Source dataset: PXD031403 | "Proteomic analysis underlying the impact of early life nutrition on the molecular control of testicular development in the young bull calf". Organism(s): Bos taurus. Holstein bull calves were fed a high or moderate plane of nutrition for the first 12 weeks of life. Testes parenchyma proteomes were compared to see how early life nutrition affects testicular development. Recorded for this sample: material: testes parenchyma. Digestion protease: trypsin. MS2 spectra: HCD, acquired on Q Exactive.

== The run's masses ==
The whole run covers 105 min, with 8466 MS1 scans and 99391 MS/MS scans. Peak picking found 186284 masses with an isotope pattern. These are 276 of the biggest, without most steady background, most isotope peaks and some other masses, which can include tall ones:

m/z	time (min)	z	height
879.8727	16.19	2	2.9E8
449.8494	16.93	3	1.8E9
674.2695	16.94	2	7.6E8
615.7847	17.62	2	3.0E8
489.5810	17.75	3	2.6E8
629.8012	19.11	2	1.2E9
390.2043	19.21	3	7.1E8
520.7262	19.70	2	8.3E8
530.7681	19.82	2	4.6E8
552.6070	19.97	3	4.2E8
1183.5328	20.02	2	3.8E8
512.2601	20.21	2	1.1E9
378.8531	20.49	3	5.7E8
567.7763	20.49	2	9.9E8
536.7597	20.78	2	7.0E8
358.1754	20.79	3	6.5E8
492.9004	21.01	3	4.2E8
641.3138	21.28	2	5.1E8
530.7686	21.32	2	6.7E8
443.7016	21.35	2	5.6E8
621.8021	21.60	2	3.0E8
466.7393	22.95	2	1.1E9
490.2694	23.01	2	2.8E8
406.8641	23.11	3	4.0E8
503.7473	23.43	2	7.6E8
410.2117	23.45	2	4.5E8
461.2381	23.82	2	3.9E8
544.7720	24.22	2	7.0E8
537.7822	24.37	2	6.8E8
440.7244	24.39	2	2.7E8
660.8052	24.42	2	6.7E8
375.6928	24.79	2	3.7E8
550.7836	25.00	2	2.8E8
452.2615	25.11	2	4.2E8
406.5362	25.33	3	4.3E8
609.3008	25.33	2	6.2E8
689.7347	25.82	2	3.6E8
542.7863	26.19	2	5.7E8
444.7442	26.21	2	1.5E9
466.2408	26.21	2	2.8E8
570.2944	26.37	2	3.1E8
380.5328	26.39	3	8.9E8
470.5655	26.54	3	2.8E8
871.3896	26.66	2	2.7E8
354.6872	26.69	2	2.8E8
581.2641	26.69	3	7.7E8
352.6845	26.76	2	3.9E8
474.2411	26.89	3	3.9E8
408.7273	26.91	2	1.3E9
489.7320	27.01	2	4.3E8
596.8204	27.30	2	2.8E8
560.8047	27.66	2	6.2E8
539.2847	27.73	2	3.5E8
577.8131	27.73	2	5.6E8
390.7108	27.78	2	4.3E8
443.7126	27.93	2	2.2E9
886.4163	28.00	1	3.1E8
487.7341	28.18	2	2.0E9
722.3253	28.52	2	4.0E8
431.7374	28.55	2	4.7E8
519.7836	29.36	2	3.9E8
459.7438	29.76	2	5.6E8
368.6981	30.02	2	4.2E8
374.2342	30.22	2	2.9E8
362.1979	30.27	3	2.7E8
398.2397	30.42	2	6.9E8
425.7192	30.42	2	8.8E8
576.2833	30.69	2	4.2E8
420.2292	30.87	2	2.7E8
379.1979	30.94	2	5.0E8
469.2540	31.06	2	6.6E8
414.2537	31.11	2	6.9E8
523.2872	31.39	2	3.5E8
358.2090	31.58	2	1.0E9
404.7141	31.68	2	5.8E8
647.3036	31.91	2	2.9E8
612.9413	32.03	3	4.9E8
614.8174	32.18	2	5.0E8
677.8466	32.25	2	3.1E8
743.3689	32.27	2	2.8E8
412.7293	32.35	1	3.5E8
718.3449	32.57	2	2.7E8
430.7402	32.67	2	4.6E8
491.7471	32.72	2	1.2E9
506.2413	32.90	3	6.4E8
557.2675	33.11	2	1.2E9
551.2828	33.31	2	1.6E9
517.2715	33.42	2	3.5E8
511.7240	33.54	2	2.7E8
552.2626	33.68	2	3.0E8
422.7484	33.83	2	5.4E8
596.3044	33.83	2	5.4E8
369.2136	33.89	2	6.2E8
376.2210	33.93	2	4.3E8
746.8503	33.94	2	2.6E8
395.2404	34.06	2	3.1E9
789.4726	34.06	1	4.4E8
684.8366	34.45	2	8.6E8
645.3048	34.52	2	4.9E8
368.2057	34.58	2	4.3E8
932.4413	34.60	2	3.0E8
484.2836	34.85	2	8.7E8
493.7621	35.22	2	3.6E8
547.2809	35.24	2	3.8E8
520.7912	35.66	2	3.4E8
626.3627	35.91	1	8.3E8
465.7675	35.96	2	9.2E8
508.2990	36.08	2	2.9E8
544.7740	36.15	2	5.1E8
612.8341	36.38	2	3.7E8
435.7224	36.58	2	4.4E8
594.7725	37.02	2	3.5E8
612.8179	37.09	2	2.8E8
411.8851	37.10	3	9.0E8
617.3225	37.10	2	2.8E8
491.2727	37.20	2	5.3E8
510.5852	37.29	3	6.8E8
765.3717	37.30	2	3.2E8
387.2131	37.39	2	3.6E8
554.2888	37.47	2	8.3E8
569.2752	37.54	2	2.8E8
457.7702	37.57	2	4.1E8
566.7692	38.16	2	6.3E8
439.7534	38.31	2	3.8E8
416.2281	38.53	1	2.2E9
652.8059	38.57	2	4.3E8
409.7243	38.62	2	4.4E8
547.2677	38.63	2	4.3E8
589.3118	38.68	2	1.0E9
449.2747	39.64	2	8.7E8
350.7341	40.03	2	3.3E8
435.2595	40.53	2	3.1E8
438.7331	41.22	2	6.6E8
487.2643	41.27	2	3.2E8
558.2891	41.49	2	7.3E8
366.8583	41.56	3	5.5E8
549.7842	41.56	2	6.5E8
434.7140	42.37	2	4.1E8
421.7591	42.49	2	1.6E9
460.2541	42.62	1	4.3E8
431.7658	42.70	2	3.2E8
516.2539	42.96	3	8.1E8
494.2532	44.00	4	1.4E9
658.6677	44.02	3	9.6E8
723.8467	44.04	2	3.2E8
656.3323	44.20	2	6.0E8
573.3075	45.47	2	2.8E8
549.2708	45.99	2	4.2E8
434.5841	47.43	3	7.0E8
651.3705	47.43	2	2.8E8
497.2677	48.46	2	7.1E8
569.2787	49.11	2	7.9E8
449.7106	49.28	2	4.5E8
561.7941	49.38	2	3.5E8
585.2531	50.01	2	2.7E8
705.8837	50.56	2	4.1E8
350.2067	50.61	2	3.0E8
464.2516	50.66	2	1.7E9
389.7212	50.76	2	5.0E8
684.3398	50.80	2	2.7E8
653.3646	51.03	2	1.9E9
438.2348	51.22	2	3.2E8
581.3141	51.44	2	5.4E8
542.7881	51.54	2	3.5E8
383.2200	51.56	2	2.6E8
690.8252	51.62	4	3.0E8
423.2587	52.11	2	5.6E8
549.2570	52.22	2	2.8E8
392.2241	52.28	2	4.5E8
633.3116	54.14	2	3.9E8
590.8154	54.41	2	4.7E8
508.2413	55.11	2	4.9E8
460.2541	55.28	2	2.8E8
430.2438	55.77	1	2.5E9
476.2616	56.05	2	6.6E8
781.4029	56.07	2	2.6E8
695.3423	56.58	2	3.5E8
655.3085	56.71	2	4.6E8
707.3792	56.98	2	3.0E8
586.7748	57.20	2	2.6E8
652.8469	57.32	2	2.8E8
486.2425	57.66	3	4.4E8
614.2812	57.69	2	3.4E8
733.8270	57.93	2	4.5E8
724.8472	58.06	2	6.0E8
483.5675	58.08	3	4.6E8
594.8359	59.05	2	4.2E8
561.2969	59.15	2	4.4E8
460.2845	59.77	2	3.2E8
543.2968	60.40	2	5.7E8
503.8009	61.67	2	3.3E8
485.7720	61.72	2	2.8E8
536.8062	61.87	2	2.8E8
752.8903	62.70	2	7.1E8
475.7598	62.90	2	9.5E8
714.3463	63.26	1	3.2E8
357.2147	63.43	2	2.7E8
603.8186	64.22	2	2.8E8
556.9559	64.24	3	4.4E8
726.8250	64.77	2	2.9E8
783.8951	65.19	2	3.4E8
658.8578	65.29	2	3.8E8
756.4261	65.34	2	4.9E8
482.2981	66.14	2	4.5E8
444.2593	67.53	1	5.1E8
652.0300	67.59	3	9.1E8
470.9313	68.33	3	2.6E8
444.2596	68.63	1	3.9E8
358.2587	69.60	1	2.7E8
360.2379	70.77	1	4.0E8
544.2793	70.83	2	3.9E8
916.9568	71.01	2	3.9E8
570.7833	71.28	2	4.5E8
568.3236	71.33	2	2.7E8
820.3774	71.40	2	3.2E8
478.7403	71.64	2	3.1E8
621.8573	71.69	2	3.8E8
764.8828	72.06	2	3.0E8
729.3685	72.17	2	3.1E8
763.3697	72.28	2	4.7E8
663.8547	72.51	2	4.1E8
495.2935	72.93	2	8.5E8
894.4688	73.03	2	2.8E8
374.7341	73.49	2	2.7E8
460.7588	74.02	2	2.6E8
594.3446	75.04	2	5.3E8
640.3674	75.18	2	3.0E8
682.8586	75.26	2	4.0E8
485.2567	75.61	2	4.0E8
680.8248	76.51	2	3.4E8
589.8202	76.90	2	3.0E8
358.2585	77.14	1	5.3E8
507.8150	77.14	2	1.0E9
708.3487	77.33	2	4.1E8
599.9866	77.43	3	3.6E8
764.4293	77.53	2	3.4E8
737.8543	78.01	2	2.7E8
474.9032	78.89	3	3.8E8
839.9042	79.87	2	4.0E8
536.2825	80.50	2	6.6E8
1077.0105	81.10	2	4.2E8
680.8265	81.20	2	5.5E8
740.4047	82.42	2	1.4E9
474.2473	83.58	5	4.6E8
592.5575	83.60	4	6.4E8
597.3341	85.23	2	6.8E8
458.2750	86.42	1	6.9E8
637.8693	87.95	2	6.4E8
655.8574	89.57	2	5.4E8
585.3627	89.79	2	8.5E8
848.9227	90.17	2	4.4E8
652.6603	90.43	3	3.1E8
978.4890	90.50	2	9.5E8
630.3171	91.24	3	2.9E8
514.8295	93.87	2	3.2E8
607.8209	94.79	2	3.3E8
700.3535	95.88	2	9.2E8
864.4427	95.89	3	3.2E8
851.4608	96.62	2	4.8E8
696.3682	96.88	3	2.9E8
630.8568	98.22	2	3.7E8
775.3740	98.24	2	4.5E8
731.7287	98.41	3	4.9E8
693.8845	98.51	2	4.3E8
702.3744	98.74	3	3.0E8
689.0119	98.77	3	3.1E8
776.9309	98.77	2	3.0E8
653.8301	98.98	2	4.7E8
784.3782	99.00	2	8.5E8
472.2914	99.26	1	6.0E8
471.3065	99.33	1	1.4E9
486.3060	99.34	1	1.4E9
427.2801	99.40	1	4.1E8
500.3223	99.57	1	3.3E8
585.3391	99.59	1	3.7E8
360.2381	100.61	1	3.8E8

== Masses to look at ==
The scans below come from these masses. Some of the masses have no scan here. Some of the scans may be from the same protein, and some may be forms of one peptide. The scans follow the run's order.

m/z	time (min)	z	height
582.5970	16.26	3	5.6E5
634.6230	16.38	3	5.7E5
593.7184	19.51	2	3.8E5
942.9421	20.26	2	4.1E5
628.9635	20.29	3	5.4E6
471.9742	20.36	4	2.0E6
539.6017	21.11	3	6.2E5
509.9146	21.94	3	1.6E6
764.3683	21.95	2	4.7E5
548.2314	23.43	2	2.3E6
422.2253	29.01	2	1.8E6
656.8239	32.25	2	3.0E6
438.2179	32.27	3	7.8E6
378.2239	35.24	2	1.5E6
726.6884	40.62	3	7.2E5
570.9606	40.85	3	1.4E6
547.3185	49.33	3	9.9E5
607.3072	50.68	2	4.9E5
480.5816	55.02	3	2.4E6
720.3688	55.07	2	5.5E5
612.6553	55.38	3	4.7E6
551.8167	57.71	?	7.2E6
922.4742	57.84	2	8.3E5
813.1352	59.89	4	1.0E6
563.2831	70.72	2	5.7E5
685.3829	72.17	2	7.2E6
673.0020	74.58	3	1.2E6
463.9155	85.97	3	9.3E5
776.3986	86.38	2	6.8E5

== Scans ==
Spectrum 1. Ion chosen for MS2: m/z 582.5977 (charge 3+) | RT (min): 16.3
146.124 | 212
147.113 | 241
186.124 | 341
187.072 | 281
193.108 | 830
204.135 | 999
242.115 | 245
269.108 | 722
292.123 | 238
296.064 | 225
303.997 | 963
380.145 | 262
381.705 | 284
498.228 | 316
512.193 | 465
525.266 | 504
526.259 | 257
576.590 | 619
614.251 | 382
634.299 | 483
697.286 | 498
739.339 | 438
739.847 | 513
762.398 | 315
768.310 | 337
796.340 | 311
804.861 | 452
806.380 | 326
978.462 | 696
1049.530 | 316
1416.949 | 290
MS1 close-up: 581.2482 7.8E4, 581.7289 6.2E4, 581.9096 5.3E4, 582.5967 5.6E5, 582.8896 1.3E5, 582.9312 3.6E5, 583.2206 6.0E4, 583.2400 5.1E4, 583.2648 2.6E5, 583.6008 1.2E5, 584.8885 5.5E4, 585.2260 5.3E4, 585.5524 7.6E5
Match: HMENANASEKN(deam)ESVGK
Reliability: 0.95
From: LIM domain and actin binding 1 (LIMA1, E1BDU8)
Annotation: 204.135 (y2), 269.108 (b2), 978.462 (y9), 576.590 (precursor-H2O+++), 739.847 (y14++ M+1), 525.266 (y10++), 697.286 (b6), 634.299 (y6), 512.193 (b4), 804.861 (y15++), 739.339 (y14++), 614.251 (b11++), 186.124 (y2-H2O), 768.310 (b7), 1049.530 (y10), 762.398 (y7), 796.340 (y15-NH3++), 381.705 (y7++), 380.145 (b3-H2O), 147.113 (y1), 292.123 (b5++)

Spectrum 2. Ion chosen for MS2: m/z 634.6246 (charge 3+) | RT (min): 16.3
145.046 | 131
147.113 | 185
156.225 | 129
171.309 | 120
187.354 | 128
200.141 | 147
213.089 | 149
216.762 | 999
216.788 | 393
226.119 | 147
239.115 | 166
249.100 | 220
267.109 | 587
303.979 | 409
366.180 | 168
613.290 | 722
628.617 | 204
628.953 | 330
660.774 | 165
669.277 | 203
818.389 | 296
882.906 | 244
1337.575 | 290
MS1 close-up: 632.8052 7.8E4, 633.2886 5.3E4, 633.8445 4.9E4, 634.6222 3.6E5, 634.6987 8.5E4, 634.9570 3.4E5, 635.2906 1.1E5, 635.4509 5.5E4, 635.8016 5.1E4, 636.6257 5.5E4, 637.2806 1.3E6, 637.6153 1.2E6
Match: HEVAKPEM(ox)SENAETAN(deam)K
Reliability: 0.45
Other candidates: HEVAKPEM(ox)SEN(deam)AETANK (confidence 0.20); HEVAKP(ox)EMSEN(deam)AETANK (confidence 0.05)
From: LIM domain and actin binding 1 (LIMA1, E1BDU8), if the peptide is right
Annotation for the leading candidate: 613.290 (precursor-CH4SO+++), 267.109 (b2), 628.953 (precursor-NH3+++), 818.389 (y15++), 1337.575 (y12), 882.906 (y16++), 249.100 (b2-H2O), 628.617 (precursor-H2O+++), 669.277 (y12++), 147.113 (y1), 366.180 (b3), 239.115 (a2), 660.774 (y12-NH3++), 200.141 (int(AK))

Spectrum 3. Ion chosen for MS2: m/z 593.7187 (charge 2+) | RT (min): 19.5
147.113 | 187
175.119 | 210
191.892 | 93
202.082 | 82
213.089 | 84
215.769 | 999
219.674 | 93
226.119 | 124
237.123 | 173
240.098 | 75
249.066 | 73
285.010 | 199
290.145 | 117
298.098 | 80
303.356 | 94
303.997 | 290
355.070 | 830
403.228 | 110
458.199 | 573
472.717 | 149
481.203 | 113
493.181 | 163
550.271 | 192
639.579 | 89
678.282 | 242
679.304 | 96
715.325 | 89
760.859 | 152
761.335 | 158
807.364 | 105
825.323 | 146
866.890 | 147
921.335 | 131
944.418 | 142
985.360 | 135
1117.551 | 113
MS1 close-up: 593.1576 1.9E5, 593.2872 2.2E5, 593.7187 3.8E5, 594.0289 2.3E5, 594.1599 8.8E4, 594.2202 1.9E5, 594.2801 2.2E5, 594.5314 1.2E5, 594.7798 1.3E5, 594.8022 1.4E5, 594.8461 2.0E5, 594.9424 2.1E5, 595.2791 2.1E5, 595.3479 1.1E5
Match: SNC(cam)M(ox)DC(cam)LDR
Reliability: 0.99
From: Phosphatidylinositol-3-phosphatase SAC1 (SACM1L, A6QL88)
Annotation: 678.282 (y5), 175.119 (y1), 493.181 (y7++), 825.323 (y6), 985.360 (y7), 290.145 (y2), 403.228 (y3), 202.082 (b2)

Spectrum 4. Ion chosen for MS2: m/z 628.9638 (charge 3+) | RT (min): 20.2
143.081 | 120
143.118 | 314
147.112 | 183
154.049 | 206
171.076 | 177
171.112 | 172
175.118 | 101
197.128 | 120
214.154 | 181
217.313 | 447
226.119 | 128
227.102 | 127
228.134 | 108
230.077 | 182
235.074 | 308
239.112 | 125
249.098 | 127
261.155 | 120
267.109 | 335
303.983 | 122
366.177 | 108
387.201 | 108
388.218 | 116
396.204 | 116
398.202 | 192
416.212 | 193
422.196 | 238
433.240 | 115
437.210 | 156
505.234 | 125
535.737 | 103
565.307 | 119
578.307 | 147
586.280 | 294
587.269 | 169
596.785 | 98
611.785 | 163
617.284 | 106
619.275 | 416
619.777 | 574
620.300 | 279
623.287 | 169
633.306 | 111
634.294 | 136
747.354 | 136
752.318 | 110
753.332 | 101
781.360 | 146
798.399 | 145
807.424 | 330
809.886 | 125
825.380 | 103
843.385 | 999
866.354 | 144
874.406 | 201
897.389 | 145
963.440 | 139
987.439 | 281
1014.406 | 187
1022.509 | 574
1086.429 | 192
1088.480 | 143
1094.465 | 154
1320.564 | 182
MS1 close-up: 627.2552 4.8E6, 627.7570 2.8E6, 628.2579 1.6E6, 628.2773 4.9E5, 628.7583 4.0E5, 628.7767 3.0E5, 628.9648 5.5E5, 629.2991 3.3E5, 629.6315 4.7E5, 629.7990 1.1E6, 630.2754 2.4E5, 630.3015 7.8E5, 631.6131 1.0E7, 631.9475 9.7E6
Match: HEVAKPEMSENAETANK
Reliability: 0.99
From: LIM domain and actin binding 1 (LIMA1, E1BDU8)
Annotation: 267.109 (b2), 874.406 (y16++), 416.212 (y4-NH3), 147.112 (y1), 1320.564 (y12), 623.287 (precursor-NH3+++), 437.210 (b4), 1094.465 (y10), 963.440 (y9), 747.354 (y7), 249.098 (b2-H2O), 505.234 (b9++), 239.112 (a2), 809.886 (y15++), 261.155 (y2), 565.307 (b5), 396.204 (b7++), 433.240 (y4), 633.306 (y6), 366.177 (b3), 387.201 (b7-H2O++)

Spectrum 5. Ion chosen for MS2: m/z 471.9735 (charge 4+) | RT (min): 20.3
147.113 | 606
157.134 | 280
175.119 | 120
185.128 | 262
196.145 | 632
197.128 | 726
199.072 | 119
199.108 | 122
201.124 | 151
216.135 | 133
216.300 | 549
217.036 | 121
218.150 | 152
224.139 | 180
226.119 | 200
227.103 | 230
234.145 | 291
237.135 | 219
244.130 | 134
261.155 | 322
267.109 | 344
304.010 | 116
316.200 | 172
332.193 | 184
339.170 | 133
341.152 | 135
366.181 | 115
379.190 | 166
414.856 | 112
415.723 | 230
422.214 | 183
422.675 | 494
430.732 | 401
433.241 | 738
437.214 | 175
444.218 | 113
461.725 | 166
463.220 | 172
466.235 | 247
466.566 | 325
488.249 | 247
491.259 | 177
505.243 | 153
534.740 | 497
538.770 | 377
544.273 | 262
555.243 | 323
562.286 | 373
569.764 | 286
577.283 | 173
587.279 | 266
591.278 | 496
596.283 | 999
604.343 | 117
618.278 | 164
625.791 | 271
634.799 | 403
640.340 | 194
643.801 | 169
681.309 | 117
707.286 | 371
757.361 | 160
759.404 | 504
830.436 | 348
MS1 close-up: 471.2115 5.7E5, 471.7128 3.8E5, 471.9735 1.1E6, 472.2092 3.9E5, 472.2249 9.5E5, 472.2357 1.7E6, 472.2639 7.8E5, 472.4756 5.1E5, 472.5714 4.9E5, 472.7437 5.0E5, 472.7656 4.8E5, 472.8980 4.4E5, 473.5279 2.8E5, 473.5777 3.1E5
Same neutral mass as scan 4, in a different charge state and at about the same time. The peaks in common include that scan's b2, b3, b4, b9++, y1, y2 and y4.
Match: HEVAKPEMSENAETANK
Reliability: 0.99
From: LIM domain and actin binding 1 (LIMA1, E1BDU8)
Annotation: 433.241 (y4), 147.113 (y1), 562.286 (y5), 267.109 (b2), 261.155 (y2), 569.764 (b10++), 544.273 (y5-H2O), 332.193 (y3), 437.214 (b4), 461.725 (b8++), 618.278 (b11-NH3++), 505.243 (b9++), 244.130 (y2-NH3), 366.181 (b3)

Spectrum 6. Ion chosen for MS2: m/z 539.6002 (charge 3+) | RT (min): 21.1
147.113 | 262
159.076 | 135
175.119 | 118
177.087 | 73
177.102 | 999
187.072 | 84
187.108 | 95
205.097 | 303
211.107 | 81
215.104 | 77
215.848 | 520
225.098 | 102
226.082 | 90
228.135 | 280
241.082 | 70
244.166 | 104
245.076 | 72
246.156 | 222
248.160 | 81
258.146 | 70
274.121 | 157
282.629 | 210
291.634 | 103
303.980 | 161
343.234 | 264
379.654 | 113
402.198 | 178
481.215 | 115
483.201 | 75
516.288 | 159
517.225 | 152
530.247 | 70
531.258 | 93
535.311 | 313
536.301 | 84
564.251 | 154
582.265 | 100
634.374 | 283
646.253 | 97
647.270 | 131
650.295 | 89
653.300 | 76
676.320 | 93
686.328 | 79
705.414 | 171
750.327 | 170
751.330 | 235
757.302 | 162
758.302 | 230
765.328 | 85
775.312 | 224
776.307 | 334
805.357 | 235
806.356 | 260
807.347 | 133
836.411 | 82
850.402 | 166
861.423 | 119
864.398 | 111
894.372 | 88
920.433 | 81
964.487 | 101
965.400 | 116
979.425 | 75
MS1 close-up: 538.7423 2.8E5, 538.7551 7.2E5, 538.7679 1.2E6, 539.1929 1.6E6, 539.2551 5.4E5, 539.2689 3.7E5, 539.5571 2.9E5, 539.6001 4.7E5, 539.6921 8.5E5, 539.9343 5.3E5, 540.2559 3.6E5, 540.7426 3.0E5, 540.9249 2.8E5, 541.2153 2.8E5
Match: HSQQTADGSAVSTVTK
Reliability: 0.99
From: Smoothelin (SMTN, A0A3S5ZPQ3)
Annotation: 535.311 (y5), 634.374 (y6), 147.113 (y1), 282.629 (b5-H2O++), 705.414 (y7), 564.251 (b5-H2O), 807.347 (b8-H2O), 965.400 (b10-H2O), 481.215 (b4), 291.634 (b5++), 225.098 (b2), 964.487 (y10), 582.265 (b5), 676.320 (b14-H2O++), 894.372 (b9-H2O), 248.160 (y2), 653.300 (b6), 483.201 (b10-H2O++), 258.146 (int(SAV))

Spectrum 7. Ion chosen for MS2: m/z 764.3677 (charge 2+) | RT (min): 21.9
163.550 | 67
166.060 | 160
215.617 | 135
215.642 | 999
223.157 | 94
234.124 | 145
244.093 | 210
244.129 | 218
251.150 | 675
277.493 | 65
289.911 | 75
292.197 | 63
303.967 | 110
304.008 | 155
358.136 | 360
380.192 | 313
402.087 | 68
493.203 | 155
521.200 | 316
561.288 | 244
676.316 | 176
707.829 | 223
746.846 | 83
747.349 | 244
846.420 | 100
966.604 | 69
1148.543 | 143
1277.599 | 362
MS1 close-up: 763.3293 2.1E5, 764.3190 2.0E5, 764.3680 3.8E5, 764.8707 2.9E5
Match: LHEGSSAVAN(deam)GVEEK
Reliability: 0.98
From: Septin 9 (SEPTIN9, A0A3Q1MB56)
Annotation: 251.150 (b2), 380.192 (b3), 747.349 (y7), 561.288 (y5), 707.829 (y14++), 244.093 (int(AN(deam)G)), 676.316 (y6), 1148.543 (y12), 846.420 (y8), 223.157 (a2)

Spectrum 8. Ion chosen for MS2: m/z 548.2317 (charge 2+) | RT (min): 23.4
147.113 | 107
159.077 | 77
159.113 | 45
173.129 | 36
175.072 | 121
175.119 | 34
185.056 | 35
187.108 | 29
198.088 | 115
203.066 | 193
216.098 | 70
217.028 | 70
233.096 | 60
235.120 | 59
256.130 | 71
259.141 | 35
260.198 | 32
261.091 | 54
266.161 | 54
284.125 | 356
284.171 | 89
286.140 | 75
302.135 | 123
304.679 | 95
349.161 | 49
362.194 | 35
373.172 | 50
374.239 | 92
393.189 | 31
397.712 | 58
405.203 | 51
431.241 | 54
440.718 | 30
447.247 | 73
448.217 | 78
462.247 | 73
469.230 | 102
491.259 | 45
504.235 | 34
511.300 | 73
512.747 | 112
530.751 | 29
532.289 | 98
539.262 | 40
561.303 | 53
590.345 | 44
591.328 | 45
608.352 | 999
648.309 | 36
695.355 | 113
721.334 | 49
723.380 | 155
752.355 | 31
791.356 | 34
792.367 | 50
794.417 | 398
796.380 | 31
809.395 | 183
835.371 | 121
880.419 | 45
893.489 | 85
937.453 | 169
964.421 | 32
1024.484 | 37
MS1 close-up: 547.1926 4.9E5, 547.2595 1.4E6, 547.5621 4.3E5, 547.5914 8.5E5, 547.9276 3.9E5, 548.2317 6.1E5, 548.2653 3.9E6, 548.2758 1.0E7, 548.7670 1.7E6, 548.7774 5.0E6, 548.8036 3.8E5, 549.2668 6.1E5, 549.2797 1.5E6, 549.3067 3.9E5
Match: MENC(cam)LGESR
Reliability: 0.90
From: LIM domain and actin binding 1 (LIMA1, E1BDU8)
Annotation: 835.371 (y7), 448.217 (y4), 216.098 (y4-NH3++), 233.096 (a2), 261.091 (b2), 561.303 (y5), 721.334 (y6), 175.119 (y1), 964.421 (y8)

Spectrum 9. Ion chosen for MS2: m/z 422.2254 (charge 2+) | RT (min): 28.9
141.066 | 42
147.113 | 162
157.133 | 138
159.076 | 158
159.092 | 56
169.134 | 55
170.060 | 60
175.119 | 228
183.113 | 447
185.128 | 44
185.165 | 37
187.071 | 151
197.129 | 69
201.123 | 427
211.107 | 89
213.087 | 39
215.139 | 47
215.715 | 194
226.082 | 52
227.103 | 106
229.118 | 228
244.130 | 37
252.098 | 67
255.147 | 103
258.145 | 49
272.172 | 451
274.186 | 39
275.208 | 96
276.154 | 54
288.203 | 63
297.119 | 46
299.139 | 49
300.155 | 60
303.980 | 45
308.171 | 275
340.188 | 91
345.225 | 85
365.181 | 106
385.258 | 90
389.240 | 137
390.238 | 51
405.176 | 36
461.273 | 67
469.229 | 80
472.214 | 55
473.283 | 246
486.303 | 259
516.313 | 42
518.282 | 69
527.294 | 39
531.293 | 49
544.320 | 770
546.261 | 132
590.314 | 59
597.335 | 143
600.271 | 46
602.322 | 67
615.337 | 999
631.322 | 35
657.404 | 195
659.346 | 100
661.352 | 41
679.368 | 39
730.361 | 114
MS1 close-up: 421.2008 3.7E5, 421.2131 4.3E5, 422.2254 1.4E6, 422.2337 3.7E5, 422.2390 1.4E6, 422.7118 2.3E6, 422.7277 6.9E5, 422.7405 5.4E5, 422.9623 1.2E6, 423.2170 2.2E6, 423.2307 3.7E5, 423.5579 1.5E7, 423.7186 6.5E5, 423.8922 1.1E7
Match: LDPELEK
Reliability: 0.65
Other candidates: IDPELEK (confidence 0.35)
From: a variant or close relative of Chromodomain-helicase-DNA-binding protein 4 (CHD4, F1N3F6)
Annotation for the leading candidate: 615.337 (y5), 201.123 (a2), 308.171 (y5++), 229.118 (b2), 147.113 (y1), 389.240 (y3), 730.361 (y6), 340.188 (int(PEL)), 211.107 (b2-H2O), 469.229 (int(PELE)), 518.282 (y4), 276.154 (y2), 258.145 (y2-H2O)

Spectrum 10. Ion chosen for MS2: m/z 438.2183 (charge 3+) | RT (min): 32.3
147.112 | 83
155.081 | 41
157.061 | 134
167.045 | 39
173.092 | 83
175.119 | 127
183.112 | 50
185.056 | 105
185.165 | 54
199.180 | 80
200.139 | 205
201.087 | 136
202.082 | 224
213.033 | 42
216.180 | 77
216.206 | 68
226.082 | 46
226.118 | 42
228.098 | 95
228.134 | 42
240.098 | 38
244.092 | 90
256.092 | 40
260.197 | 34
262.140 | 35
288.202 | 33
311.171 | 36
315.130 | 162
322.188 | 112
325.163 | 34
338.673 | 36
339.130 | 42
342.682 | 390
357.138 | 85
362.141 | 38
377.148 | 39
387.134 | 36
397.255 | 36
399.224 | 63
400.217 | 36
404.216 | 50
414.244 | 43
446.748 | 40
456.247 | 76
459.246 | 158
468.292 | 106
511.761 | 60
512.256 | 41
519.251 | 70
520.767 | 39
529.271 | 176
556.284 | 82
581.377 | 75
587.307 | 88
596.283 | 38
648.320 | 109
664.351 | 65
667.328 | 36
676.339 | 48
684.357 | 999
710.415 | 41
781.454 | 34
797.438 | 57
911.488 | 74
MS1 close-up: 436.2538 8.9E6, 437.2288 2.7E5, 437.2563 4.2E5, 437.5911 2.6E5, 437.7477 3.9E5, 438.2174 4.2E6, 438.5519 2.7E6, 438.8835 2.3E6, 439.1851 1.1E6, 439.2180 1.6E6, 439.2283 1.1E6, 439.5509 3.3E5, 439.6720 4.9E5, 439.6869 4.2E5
Match: SNAENLPQHFR
Reliability: 0.99
From: LIM domain and actin binding 1 (LIMA1, E1BDU8)
Annotation: 684.357 (y5), 342.682 (y5++), 202.082 (b2), 200.139 (int(NL-CO)), 315.130 (int(NAE)), 459.246 (y3), 201.087 (int(AE)), 175.119 (y1), 322.188 (y2), 185.056 (b2-NH3), 244.092 (int(EN)), 587.307 (y4), 173.092 (int(AE-CO)), 556.284 (y9++), 456.247 (y7++), 911.488 (y7), 399.224 (y6++), 511.761 (y8-H2O++), 797.438 (y6), 226.082 (int(EN-H2O)), 228.134 (int(NL)), 226.118 (int(PQ)), 512.256 (y8-NH3++), 256.092 (b3-NH3), 520.767 (y8++), 667.328 (y5-NH3)
Another precursor seems to contribute: EQM(ox)EAEIAHLK (3+, m/z 438.88): 147.112 (y1), 260.197 (y2), 397.255 (y3), 468.292 (y4), 581.377 (y5), 710.415 (y6), 781.454 (y7)

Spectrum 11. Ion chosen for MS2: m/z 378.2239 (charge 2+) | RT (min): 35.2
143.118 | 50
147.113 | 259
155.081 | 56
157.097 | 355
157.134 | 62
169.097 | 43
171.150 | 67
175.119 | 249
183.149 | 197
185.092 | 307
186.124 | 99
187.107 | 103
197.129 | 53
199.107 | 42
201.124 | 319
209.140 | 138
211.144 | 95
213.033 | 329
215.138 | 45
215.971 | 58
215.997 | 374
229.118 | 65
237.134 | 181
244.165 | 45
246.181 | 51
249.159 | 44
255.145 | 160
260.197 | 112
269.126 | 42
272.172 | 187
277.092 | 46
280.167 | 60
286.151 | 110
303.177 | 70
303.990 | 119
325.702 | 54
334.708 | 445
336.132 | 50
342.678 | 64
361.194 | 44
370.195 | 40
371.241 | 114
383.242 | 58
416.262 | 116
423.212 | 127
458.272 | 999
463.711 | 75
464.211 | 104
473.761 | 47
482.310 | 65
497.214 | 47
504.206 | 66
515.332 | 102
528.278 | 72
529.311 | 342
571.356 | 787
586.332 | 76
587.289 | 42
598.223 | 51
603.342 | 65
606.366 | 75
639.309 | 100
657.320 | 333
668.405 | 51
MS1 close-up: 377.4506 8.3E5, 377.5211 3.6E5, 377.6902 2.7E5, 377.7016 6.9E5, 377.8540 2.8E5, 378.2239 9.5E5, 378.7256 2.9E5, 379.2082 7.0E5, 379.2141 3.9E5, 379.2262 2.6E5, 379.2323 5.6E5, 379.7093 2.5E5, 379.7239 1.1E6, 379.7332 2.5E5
Match: SPLSVPR
Reliability: 0.99
From: Phosphatidylinositol-3-phosphatase SAC1 (SACM1L, A6QL88)
Annotation: 458.272 (y4), 571.356 (y5), 334.708 (y6++), 157.097 (a2), 201.124 (int(LS)), 185.092 (b2), 175.119 (y1), 183.149 (int(PL-CO)), 272.172 (y2), 255.145 (y2-NH3), 371.241 (y3), 187.107 (int(SV)), 211.144 (int(PL)), 280.167 (b3-H2O), 325.702 (y6-H2O++), 197.129 (int(VP)), 668.405 (y6), 169.097 (int(SV-H2O))

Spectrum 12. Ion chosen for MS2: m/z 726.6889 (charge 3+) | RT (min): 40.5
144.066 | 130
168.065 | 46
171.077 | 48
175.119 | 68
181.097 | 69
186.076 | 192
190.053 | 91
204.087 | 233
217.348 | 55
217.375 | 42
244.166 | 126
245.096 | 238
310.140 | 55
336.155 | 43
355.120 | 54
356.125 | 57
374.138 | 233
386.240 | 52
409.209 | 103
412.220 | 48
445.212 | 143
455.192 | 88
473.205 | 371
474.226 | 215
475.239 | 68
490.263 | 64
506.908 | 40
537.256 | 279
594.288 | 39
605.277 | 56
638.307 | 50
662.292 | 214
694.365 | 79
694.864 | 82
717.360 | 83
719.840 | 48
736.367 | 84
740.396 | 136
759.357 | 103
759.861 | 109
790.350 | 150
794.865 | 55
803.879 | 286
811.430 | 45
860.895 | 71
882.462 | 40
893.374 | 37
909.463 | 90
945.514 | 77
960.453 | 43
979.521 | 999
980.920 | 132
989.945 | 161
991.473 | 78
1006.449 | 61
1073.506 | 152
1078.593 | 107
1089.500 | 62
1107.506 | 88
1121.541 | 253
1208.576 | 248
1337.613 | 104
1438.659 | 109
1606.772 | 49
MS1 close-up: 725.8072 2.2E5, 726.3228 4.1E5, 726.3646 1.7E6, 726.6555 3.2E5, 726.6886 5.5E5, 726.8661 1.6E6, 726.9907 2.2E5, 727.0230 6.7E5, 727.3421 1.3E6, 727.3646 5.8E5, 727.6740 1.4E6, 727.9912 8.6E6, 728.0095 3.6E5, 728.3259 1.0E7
Match: unknown

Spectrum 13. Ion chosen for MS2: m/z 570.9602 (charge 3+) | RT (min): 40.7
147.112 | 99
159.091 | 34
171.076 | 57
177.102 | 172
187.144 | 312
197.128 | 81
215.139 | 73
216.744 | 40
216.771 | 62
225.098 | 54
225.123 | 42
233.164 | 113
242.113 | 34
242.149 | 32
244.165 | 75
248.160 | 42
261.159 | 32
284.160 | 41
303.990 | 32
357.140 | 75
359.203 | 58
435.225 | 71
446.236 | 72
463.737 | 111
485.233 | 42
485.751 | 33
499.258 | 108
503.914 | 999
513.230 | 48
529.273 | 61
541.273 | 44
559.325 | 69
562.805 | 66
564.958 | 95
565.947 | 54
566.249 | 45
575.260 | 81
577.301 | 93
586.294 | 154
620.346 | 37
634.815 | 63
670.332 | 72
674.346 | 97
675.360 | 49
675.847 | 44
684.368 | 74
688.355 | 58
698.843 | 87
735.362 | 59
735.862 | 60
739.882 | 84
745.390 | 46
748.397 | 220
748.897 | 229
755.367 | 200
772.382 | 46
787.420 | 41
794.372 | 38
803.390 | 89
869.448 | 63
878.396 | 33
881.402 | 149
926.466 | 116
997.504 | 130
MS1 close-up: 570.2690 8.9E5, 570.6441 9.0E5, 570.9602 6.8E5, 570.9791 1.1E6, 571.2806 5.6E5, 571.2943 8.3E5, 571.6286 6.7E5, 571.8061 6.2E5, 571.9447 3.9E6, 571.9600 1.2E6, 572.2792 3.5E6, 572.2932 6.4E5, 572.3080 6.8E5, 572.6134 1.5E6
Match: QLEELQASHTDLQAK
Reliability: 0.90
From: Coiled-coil domain-containing protein 93 (CCDC93, A0AAA9RRF6)
Annotation: 147.112 (y1), 564.958 (precursor-H2O+++), 735.862 (y13++ M+1), 735.362 (y13++), 675.360 (y6), 225.123 (b2-NH3), 485.751 (y9++), 242.149 (b2)

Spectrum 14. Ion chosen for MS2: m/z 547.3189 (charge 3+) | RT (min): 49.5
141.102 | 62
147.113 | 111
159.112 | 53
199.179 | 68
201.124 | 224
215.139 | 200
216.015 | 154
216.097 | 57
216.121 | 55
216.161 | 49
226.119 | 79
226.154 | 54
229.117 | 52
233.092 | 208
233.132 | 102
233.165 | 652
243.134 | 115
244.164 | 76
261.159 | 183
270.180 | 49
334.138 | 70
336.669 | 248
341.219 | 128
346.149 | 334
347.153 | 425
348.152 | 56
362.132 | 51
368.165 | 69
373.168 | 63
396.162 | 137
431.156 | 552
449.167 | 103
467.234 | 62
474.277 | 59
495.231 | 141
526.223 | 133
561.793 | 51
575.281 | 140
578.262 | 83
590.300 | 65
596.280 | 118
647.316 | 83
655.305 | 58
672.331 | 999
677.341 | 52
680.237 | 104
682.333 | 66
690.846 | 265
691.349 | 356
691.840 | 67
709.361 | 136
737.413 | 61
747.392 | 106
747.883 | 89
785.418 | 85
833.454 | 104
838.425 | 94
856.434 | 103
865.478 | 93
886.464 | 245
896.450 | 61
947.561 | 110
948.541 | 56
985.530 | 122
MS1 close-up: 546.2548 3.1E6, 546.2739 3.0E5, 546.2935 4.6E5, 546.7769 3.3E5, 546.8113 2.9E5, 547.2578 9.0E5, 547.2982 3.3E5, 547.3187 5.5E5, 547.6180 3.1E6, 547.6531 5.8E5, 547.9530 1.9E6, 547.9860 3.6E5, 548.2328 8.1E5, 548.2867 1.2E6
Match: LEPKPQPPVAEIPPK
Reliability: 0.90
From: Septin 9 (SEPTIN9, A0A3Q1MB56)
Annotation: 215.139 (a2), 341.219 (y3), 243.134 (b2), 147.113 (y1), 947.561 (y9), 244.164 (y2), 474.277 (y9++), 226.154 (y2-H2O)

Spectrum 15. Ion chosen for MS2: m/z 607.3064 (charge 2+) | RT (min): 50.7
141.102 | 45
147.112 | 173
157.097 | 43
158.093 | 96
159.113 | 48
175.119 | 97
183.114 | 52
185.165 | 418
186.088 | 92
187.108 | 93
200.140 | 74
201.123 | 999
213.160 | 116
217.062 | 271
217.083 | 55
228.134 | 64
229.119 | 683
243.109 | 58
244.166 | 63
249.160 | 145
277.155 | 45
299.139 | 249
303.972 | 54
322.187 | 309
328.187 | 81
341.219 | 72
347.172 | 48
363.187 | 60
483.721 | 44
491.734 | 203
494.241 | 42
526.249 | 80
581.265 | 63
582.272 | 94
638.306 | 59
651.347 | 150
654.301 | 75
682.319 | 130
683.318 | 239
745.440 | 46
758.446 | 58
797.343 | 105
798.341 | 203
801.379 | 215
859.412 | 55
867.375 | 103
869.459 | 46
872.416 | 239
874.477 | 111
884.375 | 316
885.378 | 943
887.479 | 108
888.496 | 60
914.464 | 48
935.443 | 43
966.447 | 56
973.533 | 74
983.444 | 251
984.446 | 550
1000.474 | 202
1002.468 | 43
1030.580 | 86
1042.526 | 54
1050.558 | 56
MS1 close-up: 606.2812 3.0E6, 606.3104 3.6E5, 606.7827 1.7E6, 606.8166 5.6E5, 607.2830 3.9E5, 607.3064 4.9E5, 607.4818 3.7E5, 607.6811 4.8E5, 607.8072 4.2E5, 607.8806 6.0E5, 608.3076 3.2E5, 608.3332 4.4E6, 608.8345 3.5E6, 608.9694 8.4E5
Match: YYEQDLALAK
Reliability: 0.90
From: Tetratricopeptide repeat protein 28 (TTC28, A0AAA9TK30)
Annotation: 201.123 (y2-NH3), 299.139 (a2), 147.112 (y1), 887.479 (y8), 200.140 (y2-H2O), 758.446 (y7), 1050.558 (y9), 869.459 (y8-H2O)
Another precursor seems to contribute: LVQAFQYTDK (2+, m/z 606.82): 213.160 (b2), 341.219 (b3), 363.187 (y3), 526.249 (y4), 801.379 (y6), 872.416 (y7), 1000.474 (y8)

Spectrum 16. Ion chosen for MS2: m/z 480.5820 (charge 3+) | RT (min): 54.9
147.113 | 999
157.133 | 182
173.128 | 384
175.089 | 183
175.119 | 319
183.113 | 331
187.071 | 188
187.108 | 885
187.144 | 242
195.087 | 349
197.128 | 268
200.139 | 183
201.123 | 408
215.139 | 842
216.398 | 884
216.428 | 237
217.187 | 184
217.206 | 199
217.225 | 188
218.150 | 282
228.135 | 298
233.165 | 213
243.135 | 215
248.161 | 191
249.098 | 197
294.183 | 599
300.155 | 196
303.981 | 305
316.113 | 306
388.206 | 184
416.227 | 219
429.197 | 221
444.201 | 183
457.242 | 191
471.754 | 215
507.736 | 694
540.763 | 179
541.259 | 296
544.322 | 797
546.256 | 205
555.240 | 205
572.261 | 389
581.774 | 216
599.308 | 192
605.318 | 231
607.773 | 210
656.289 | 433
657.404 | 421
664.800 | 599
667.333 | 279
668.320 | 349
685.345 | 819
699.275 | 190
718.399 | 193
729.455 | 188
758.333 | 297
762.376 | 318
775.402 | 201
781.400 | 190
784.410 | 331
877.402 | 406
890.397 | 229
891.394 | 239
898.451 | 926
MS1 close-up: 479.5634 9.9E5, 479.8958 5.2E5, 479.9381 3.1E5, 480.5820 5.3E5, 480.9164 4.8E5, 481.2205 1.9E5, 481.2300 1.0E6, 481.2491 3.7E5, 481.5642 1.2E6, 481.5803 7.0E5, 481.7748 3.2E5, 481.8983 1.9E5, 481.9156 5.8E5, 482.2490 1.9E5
Match: IEDAINVLQC(cam)HK
Reliability: 0.99
From: Diphosphoinositol polyphosphate phosphohydrolase 1 (NUDT3, A2VE79)
Annotation: 147.113 (y1), 898.451 (y7), 215.139 (a2), 685.345 (y5), 572.261 (y4), 668.320 (y5-NH3), 784.410 (y6), 316.113 (int(EDA)), 429.197 (b4), 243.135 (b2), 555.240 (y4-NH3), 300.155 (int(DAI)), 599.308 (y10++), 444.201 (y3)

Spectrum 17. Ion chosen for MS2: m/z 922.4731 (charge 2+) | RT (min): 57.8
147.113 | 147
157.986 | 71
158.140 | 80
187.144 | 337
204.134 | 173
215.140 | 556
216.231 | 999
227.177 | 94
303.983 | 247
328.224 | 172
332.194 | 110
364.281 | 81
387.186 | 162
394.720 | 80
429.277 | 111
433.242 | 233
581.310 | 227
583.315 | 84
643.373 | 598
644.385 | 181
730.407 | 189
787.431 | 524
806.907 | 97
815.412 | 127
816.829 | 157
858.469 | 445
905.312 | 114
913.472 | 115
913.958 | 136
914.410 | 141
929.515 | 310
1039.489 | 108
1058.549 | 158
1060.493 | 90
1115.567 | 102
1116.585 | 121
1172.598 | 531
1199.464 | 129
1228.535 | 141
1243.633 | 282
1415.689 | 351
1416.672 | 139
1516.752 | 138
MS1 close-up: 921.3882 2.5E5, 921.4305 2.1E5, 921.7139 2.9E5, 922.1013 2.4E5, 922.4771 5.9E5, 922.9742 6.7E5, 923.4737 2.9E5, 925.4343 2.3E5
Match: TLLTGDAGGEAAGSPLTQGK
Reliability: 0.99
From: Myosin phosphatase Rho-interacting protein (M-RIP, A7Z032)
Annotation: 643.373 (y6), 215.140 (b2), 1172.598 (y13), 787.431 (y8), 858.469 (y9), 1415.689 (y16), 187.144 (a2), 929.515 (y10), 1243.633 (y14), 433.242 (y4), 730.407 (y7), 204.134 (y2), 328.224 (b3), 387.186 (int(LTGD)), 1058.549 (y11), 147.113 (y1), 1516.752 (y17), 913.958 (precursor-NH3++), 815.412 (y18++), 913.472 (precursor-H2O++), 429.277 (b4), 332.194 (y3), 1115.567 (y12), 806.907 (y18-NH3++), 227.177 (int(LL)), 583.315 (b6-H2O)

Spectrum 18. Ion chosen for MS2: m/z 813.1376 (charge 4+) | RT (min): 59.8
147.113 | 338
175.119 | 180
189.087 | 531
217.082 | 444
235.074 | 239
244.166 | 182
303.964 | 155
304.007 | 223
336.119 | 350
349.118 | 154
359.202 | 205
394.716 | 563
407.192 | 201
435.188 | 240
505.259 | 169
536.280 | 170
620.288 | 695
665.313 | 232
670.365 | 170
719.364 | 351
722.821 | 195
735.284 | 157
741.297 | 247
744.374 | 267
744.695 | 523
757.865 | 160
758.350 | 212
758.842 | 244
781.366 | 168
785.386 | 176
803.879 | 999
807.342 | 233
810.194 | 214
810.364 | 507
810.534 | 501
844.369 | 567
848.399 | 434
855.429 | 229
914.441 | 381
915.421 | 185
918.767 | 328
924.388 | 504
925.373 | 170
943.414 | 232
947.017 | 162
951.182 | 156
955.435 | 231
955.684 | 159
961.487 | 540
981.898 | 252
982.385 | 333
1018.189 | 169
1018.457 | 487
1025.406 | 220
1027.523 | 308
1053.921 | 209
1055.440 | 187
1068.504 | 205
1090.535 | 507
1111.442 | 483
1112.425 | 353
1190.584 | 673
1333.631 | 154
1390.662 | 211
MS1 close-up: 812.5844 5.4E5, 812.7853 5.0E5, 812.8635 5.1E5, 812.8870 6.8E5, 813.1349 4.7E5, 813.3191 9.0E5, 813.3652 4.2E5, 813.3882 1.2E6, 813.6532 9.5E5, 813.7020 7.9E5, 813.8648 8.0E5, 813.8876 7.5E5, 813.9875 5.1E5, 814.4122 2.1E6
Match: SALSHPGGSSHPPDLGTSSSTTSEIHWTPYR
Reliability: 0.60
From: Vinexin (SORBS3, A0A3Q1M0U3), if the peptide is right
Annotation: 744.695 (y20+++), 1018.457 (b11), 848.399 (y23+++), 918.767 (y26+++), 1390.662 (y11), 244.166 (a3), 175.119 (y1), 536.280 (y4)
Another precursor seems to contribute: DYGVYLEDSGHTLR (2+, m/z 812.88): 336.119 (b3), 435.188 (b4), 670.365 (y6), 785.386 (y7), 1190.584 (y10)

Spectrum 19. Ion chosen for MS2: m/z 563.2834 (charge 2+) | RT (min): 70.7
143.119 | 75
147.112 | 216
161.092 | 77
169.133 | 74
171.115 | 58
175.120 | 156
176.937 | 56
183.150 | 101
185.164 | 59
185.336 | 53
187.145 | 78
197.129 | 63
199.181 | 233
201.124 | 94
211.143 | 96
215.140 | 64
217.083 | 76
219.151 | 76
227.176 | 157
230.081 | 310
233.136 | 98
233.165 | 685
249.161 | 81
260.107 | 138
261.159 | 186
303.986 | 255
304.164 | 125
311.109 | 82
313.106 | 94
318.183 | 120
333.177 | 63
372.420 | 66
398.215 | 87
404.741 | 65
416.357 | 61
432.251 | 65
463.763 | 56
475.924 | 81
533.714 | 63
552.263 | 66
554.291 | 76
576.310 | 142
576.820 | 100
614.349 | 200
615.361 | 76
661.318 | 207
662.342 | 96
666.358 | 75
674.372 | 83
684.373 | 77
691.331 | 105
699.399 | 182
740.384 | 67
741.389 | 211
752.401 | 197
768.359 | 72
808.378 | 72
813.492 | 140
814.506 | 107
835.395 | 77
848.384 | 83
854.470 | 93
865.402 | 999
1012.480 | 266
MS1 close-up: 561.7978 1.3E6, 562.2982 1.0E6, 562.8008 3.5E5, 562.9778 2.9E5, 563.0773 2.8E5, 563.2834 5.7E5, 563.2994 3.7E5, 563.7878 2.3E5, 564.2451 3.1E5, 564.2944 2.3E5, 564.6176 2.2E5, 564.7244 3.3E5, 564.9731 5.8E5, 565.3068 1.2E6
Match: IFGFVEEER
Reliability: 0.99
From: Mannose receptor C-type 1 (MRC1, A0ABI0P281)
Annotation: 865.402 (y7), 233.165 (a2), 1012.480 (y8), 661.318 (y5), 261.159 (b2), 175.120 (y1), 304.164 (y2), 318.183 (b3), 848.384 (y7-NH3), 808.378 (y6)

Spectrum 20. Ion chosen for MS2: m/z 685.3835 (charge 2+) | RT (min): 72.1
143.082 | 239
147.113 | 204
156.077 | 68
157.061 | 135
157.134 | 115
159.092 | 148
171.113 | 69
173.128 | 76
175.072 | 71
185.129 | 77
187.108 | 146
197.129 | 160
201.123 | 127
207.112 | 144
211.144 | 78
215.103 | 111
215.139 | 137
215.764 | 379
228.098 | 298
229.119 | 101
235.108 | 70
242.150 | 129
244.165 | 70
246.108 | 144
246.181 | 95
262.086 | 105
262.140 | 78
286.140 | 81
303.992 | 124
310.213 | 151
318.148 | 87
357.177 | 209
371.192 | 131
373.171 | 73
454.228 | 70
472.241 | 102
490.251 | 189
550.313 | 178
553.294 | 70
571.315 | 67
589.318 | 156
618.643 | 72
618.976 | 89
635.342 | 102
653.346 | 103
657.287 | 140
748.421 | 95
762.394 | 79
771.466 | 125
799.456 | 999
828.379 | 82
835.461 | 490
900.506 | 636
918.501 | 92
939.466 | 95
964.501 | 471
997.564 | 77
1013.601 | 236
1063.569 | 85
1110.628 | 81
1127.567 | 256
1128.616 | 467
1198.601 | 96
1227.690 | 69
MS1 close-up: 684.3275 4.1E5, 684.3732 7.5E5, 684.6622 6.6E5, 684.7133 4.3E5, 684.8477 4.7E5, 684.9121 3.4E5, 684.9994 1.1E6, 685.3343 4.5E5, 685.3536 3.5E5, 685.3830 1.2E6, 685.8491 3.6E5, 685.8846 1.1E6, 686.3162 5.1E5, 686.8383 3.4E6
Match: AAVDLTPIVVEDK
Reliability: 0.99
From: Chromodomain-helicase-DNA-binding protein 4 (CHD4, F1N3F6)
Annotation: 799.456 (y7), 900.506 (y8), 1128.616 (y10), 143.082 (b2), 357.177 (b4), 147.113 (y1), 490.251 (y4), 589.318 (y5), 310.213 (int(PIV)), 242.150 (b3), 653.346 (int(PIVVED)), 472.241 (y4-H2O), 286.140 (int(AVD)), 262.140 (y2), 373.171 (y3-H2O), 553.294 (b6-H2O), 1227.690 (y11), 571.315 (b6)

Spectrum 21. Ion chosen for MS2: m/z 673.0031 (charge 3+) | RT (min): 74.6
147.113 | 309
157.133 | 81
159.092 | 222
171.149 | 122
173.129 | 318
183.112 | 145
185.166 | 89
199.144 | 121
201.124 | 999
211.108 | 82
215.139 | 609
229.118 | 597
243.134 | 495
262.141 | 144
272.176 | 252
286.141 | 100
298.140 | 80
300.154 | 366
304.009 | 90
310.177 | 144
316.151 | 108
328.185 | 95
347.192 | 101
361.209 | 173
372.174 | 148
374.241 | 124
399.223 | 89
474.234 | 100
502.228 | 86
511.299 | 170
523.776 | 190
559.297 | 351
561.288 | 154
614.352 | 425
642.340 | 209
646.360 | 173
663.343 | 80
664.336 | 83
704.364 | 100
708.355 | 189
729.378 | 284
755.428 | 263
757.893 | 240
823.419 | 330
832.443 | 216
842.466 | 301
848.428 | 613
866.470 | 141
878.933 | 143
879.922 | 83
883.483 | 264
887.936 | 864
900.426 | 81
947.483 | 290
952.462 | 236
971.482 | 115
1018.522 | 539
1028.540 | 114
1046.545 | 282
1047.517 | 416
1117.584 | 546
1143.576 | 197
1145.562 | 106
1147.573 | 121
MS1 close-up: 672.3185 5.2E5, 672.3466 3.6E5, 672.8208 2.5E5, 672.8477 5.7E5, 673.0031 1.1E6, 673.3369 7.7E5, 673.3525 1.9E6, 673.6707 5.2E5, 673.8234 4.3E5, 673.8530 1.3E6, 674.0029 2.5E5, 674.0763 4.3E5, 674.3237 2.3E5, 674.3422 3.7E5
Match: LEEMVNRLDQEVAEVDK
Reliability: 0.99
From: Tumor susceptibility 101 (TSG101, A0AAA9SNC1)
Annotation: 887.936 (y15++), 215.139 (a2), 243.134 (b2), 300.154 (int(EVA)), 823.419 (y14++), 147.113 (y1), 757.893 (y13++), 952.462 (y16++), 642.340 (y6-H2O), 708.355 (y12++), 361.209 (y3), 561.288 (y5), 372.174 (b3), 262.141 (y2), 878.933 (y15-H2O++), 1145.562 (y10), 399.223 (int(VAEV)), 900.426 (y8-NH3)

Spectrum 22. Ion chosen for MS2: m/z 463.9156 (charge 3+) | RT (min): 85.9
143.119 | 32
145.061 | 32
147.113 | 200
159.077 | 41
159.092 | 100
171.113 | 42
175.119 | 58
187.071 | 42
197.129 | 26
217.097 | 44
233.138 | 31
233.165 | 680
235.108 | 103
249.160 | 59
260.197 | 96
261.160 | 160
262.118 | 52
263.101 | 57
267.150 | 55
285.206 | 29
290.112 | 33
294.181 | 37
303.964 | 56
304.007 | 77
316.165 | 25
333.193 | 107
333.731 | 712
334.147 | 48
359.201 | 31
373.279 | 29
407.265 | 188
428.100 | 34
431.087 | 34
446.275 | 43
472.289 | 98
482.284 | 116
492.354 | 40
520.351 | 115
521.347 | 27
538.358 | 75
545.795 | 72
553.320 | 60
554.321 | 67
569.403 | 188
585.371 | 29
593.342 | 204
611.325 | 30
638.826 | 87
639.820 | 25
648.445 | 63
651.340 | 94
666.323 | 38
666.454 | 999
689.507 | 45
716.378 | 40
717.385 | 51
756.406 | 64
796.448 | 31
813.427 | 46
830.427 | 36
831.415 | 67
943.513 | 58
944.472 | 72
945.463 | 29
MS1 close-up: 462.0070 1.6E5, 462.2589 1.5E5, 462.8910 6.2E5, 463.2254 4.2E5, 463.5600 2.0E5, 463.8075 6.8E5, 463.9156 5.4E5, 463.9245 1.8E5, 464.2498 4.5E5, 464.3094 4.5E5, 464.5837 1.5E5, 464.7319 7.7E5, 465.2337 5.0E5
Match: IGEFFNHVIWK
Reliability: 0.90
From: Phosphatidylinositol-3-phosphatase SAC1 (SACM1L, A6QL88)
Annotation: 147.113 (y1), 333.193 (y2), 159.092 (imm W), 638.826 (y10++), 545.795 (y8++), 944.472 (b8), 943.513 (y7), 446.275 (y3), 171.113 (b2), 143.119 (a2), 796.448 (y6), 316.165 (y2-NH3)
Another precursor seems to contribute: DGYWFLK (2+, m/z 464.73): 260.197 (y2), 407.265 (y3), 593.342 (y4), 756.406 (y5), 813.427 (y6)

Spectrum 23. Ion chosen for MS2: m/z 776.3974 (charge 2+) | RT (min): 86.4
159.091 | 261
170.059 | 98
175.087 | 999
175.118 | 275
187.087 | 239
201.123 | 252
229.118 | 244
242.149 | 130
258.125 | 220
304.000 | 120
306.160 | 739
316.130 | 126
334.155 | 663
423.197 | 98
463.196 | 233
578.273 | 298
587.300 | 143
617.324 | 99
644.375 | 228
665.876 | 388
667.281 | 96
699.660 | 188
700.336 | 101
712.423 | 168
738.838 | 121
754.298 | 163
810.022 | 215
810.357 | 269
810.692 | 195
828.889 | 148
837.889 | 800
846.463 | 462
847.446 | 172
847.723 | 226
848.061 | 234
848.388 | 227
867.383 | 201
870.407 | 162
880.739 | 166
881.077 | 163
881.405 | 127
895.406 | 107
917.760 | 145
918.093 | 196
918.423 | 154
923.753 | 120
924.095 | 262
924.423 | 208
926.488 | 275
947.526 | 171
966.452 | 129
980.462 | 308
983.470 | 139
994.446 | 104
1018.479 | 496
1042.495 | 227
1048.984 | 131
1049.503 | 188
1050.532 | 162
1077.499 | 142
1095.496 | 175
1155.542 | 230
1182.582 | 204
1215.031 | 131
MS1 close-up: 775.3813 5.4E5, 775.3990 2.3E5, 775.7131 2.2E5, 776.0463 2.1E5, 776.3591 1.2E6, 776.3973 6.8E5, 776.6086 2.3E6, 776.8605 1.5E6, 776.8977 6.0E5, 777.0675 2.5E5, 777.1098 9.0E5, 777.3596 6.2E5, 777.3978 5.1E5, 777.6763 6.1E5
Match: STESSLTPDLLNFK
Reliability: 0.60
From: Myosin phosphatase Rho-interacting protein (M-RIP, A7Z032), if the peptide is right
Annotation: 846.463 (y7), 947.526 (y8), 918.423 (b9)

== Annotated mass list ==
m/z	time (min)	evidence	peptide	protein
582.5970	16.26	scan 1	HMENANASEKN(deam)ESVGK	LIMA1
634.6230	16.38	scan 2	HEVAKPEM(ox)SENAETAN(deam)K (only a guess)	LIMA1, if the peptide is right
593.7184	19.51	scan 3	SNC(cam)M(ox)DC(cam)LDR	SACM1L
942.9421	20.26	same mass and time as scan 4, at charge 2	HEVAKPEMSENAETANK	LIMA1
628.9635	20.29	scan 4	HEVAKPEMSENAETANK	LIMA1
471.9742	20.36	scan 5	HEVAKPEMSENAETANK	LIMA1
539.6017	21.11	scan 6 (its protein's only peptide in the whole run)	HSQQTADGSAVSTVTK	SMTN (rests on one peptide)
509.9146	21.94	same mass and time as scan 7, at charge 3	LHEGSSAVAN(deam)GVEEK	SEPTIN9
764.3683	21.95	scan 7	LHEGSSAVAN(deam)GVEEK	SEPTIN9
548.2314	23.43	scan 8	MENC(cam)LGESR	LIMA1
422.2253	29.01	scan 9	LDPELEK (I or L uncertain)	a variant or close relative of CHD4
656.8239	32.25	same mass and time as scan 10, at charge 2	SNAENLPQHFR	LIMA1
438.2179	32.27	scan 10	SNAENLPQHFR	LIMA1
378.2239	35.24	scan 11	SPLSVPR	SACM1L
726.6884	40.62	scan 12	unknown	-
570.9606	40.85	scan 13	QLEELQASHTDLQAK	CCDC93
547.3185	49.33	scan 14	LEPKPQPPVAEIPPK	SEPTIN9
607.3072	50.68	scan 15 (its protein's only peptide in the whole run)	YYEQDLALAK	TTC28 (rests on one peptide)
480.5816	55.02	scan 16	IEDAINVLQC(cam)HK	NUDT3
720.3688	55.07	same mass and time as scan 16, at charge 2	IEDAINVLQC(cam)HK	NUDT3
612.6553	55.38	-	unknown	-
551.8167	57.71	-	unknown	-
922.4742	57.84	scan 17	TLLTGDAGGEAAGSPLTQGK	M-RIP
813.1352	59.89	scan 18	SALSHPGGSSHPPDLGTSSSTTSEIHWTPYR (uncertain)	SORBS3, if the peptide is right
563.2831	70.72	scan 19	IFGFVEEER	MRC1
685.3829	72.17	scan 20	AAVDLTPIVVEDK	CHD4
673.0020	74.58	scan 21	LEEMVNRLDQEVAEVDK	TSG101
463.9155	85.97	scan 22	IGEFFNHVIWK	SACM1L
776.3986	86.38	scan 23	STESSLTPDLLNFK (uncertain)	M-RIP, if the peptide is right

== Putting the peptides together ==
- Scans 1, 4, 5, 8 and 10: 4 peptides of LIM domain and actin binding 1 (LIMA1, E1BDU8). These scans cover residues 55-65, 161-186 and 636-651 of its 761 residues. Scan 2 may belong here too.
- Scans 3, 11 and 22: 3 peptides of Phosphatidylinositol-3-phosphatase SAC1 (SACM1L, A6QL88). These scans cover residues 81-91, 387-395 and 511-517 of its 587 residues.
- Scans 7 and 14: 2 peptides of Septin 9 (SEPTIN9, A0A3Q1MB56). These scans cover residues 222-236 and 564-578 of its 585 residues.
- Scans 9 and 20: 2 peptides of Chromodomain-helicase-DNA-binding protein 4 (CHD4, F1N3F6) or of its close relatives.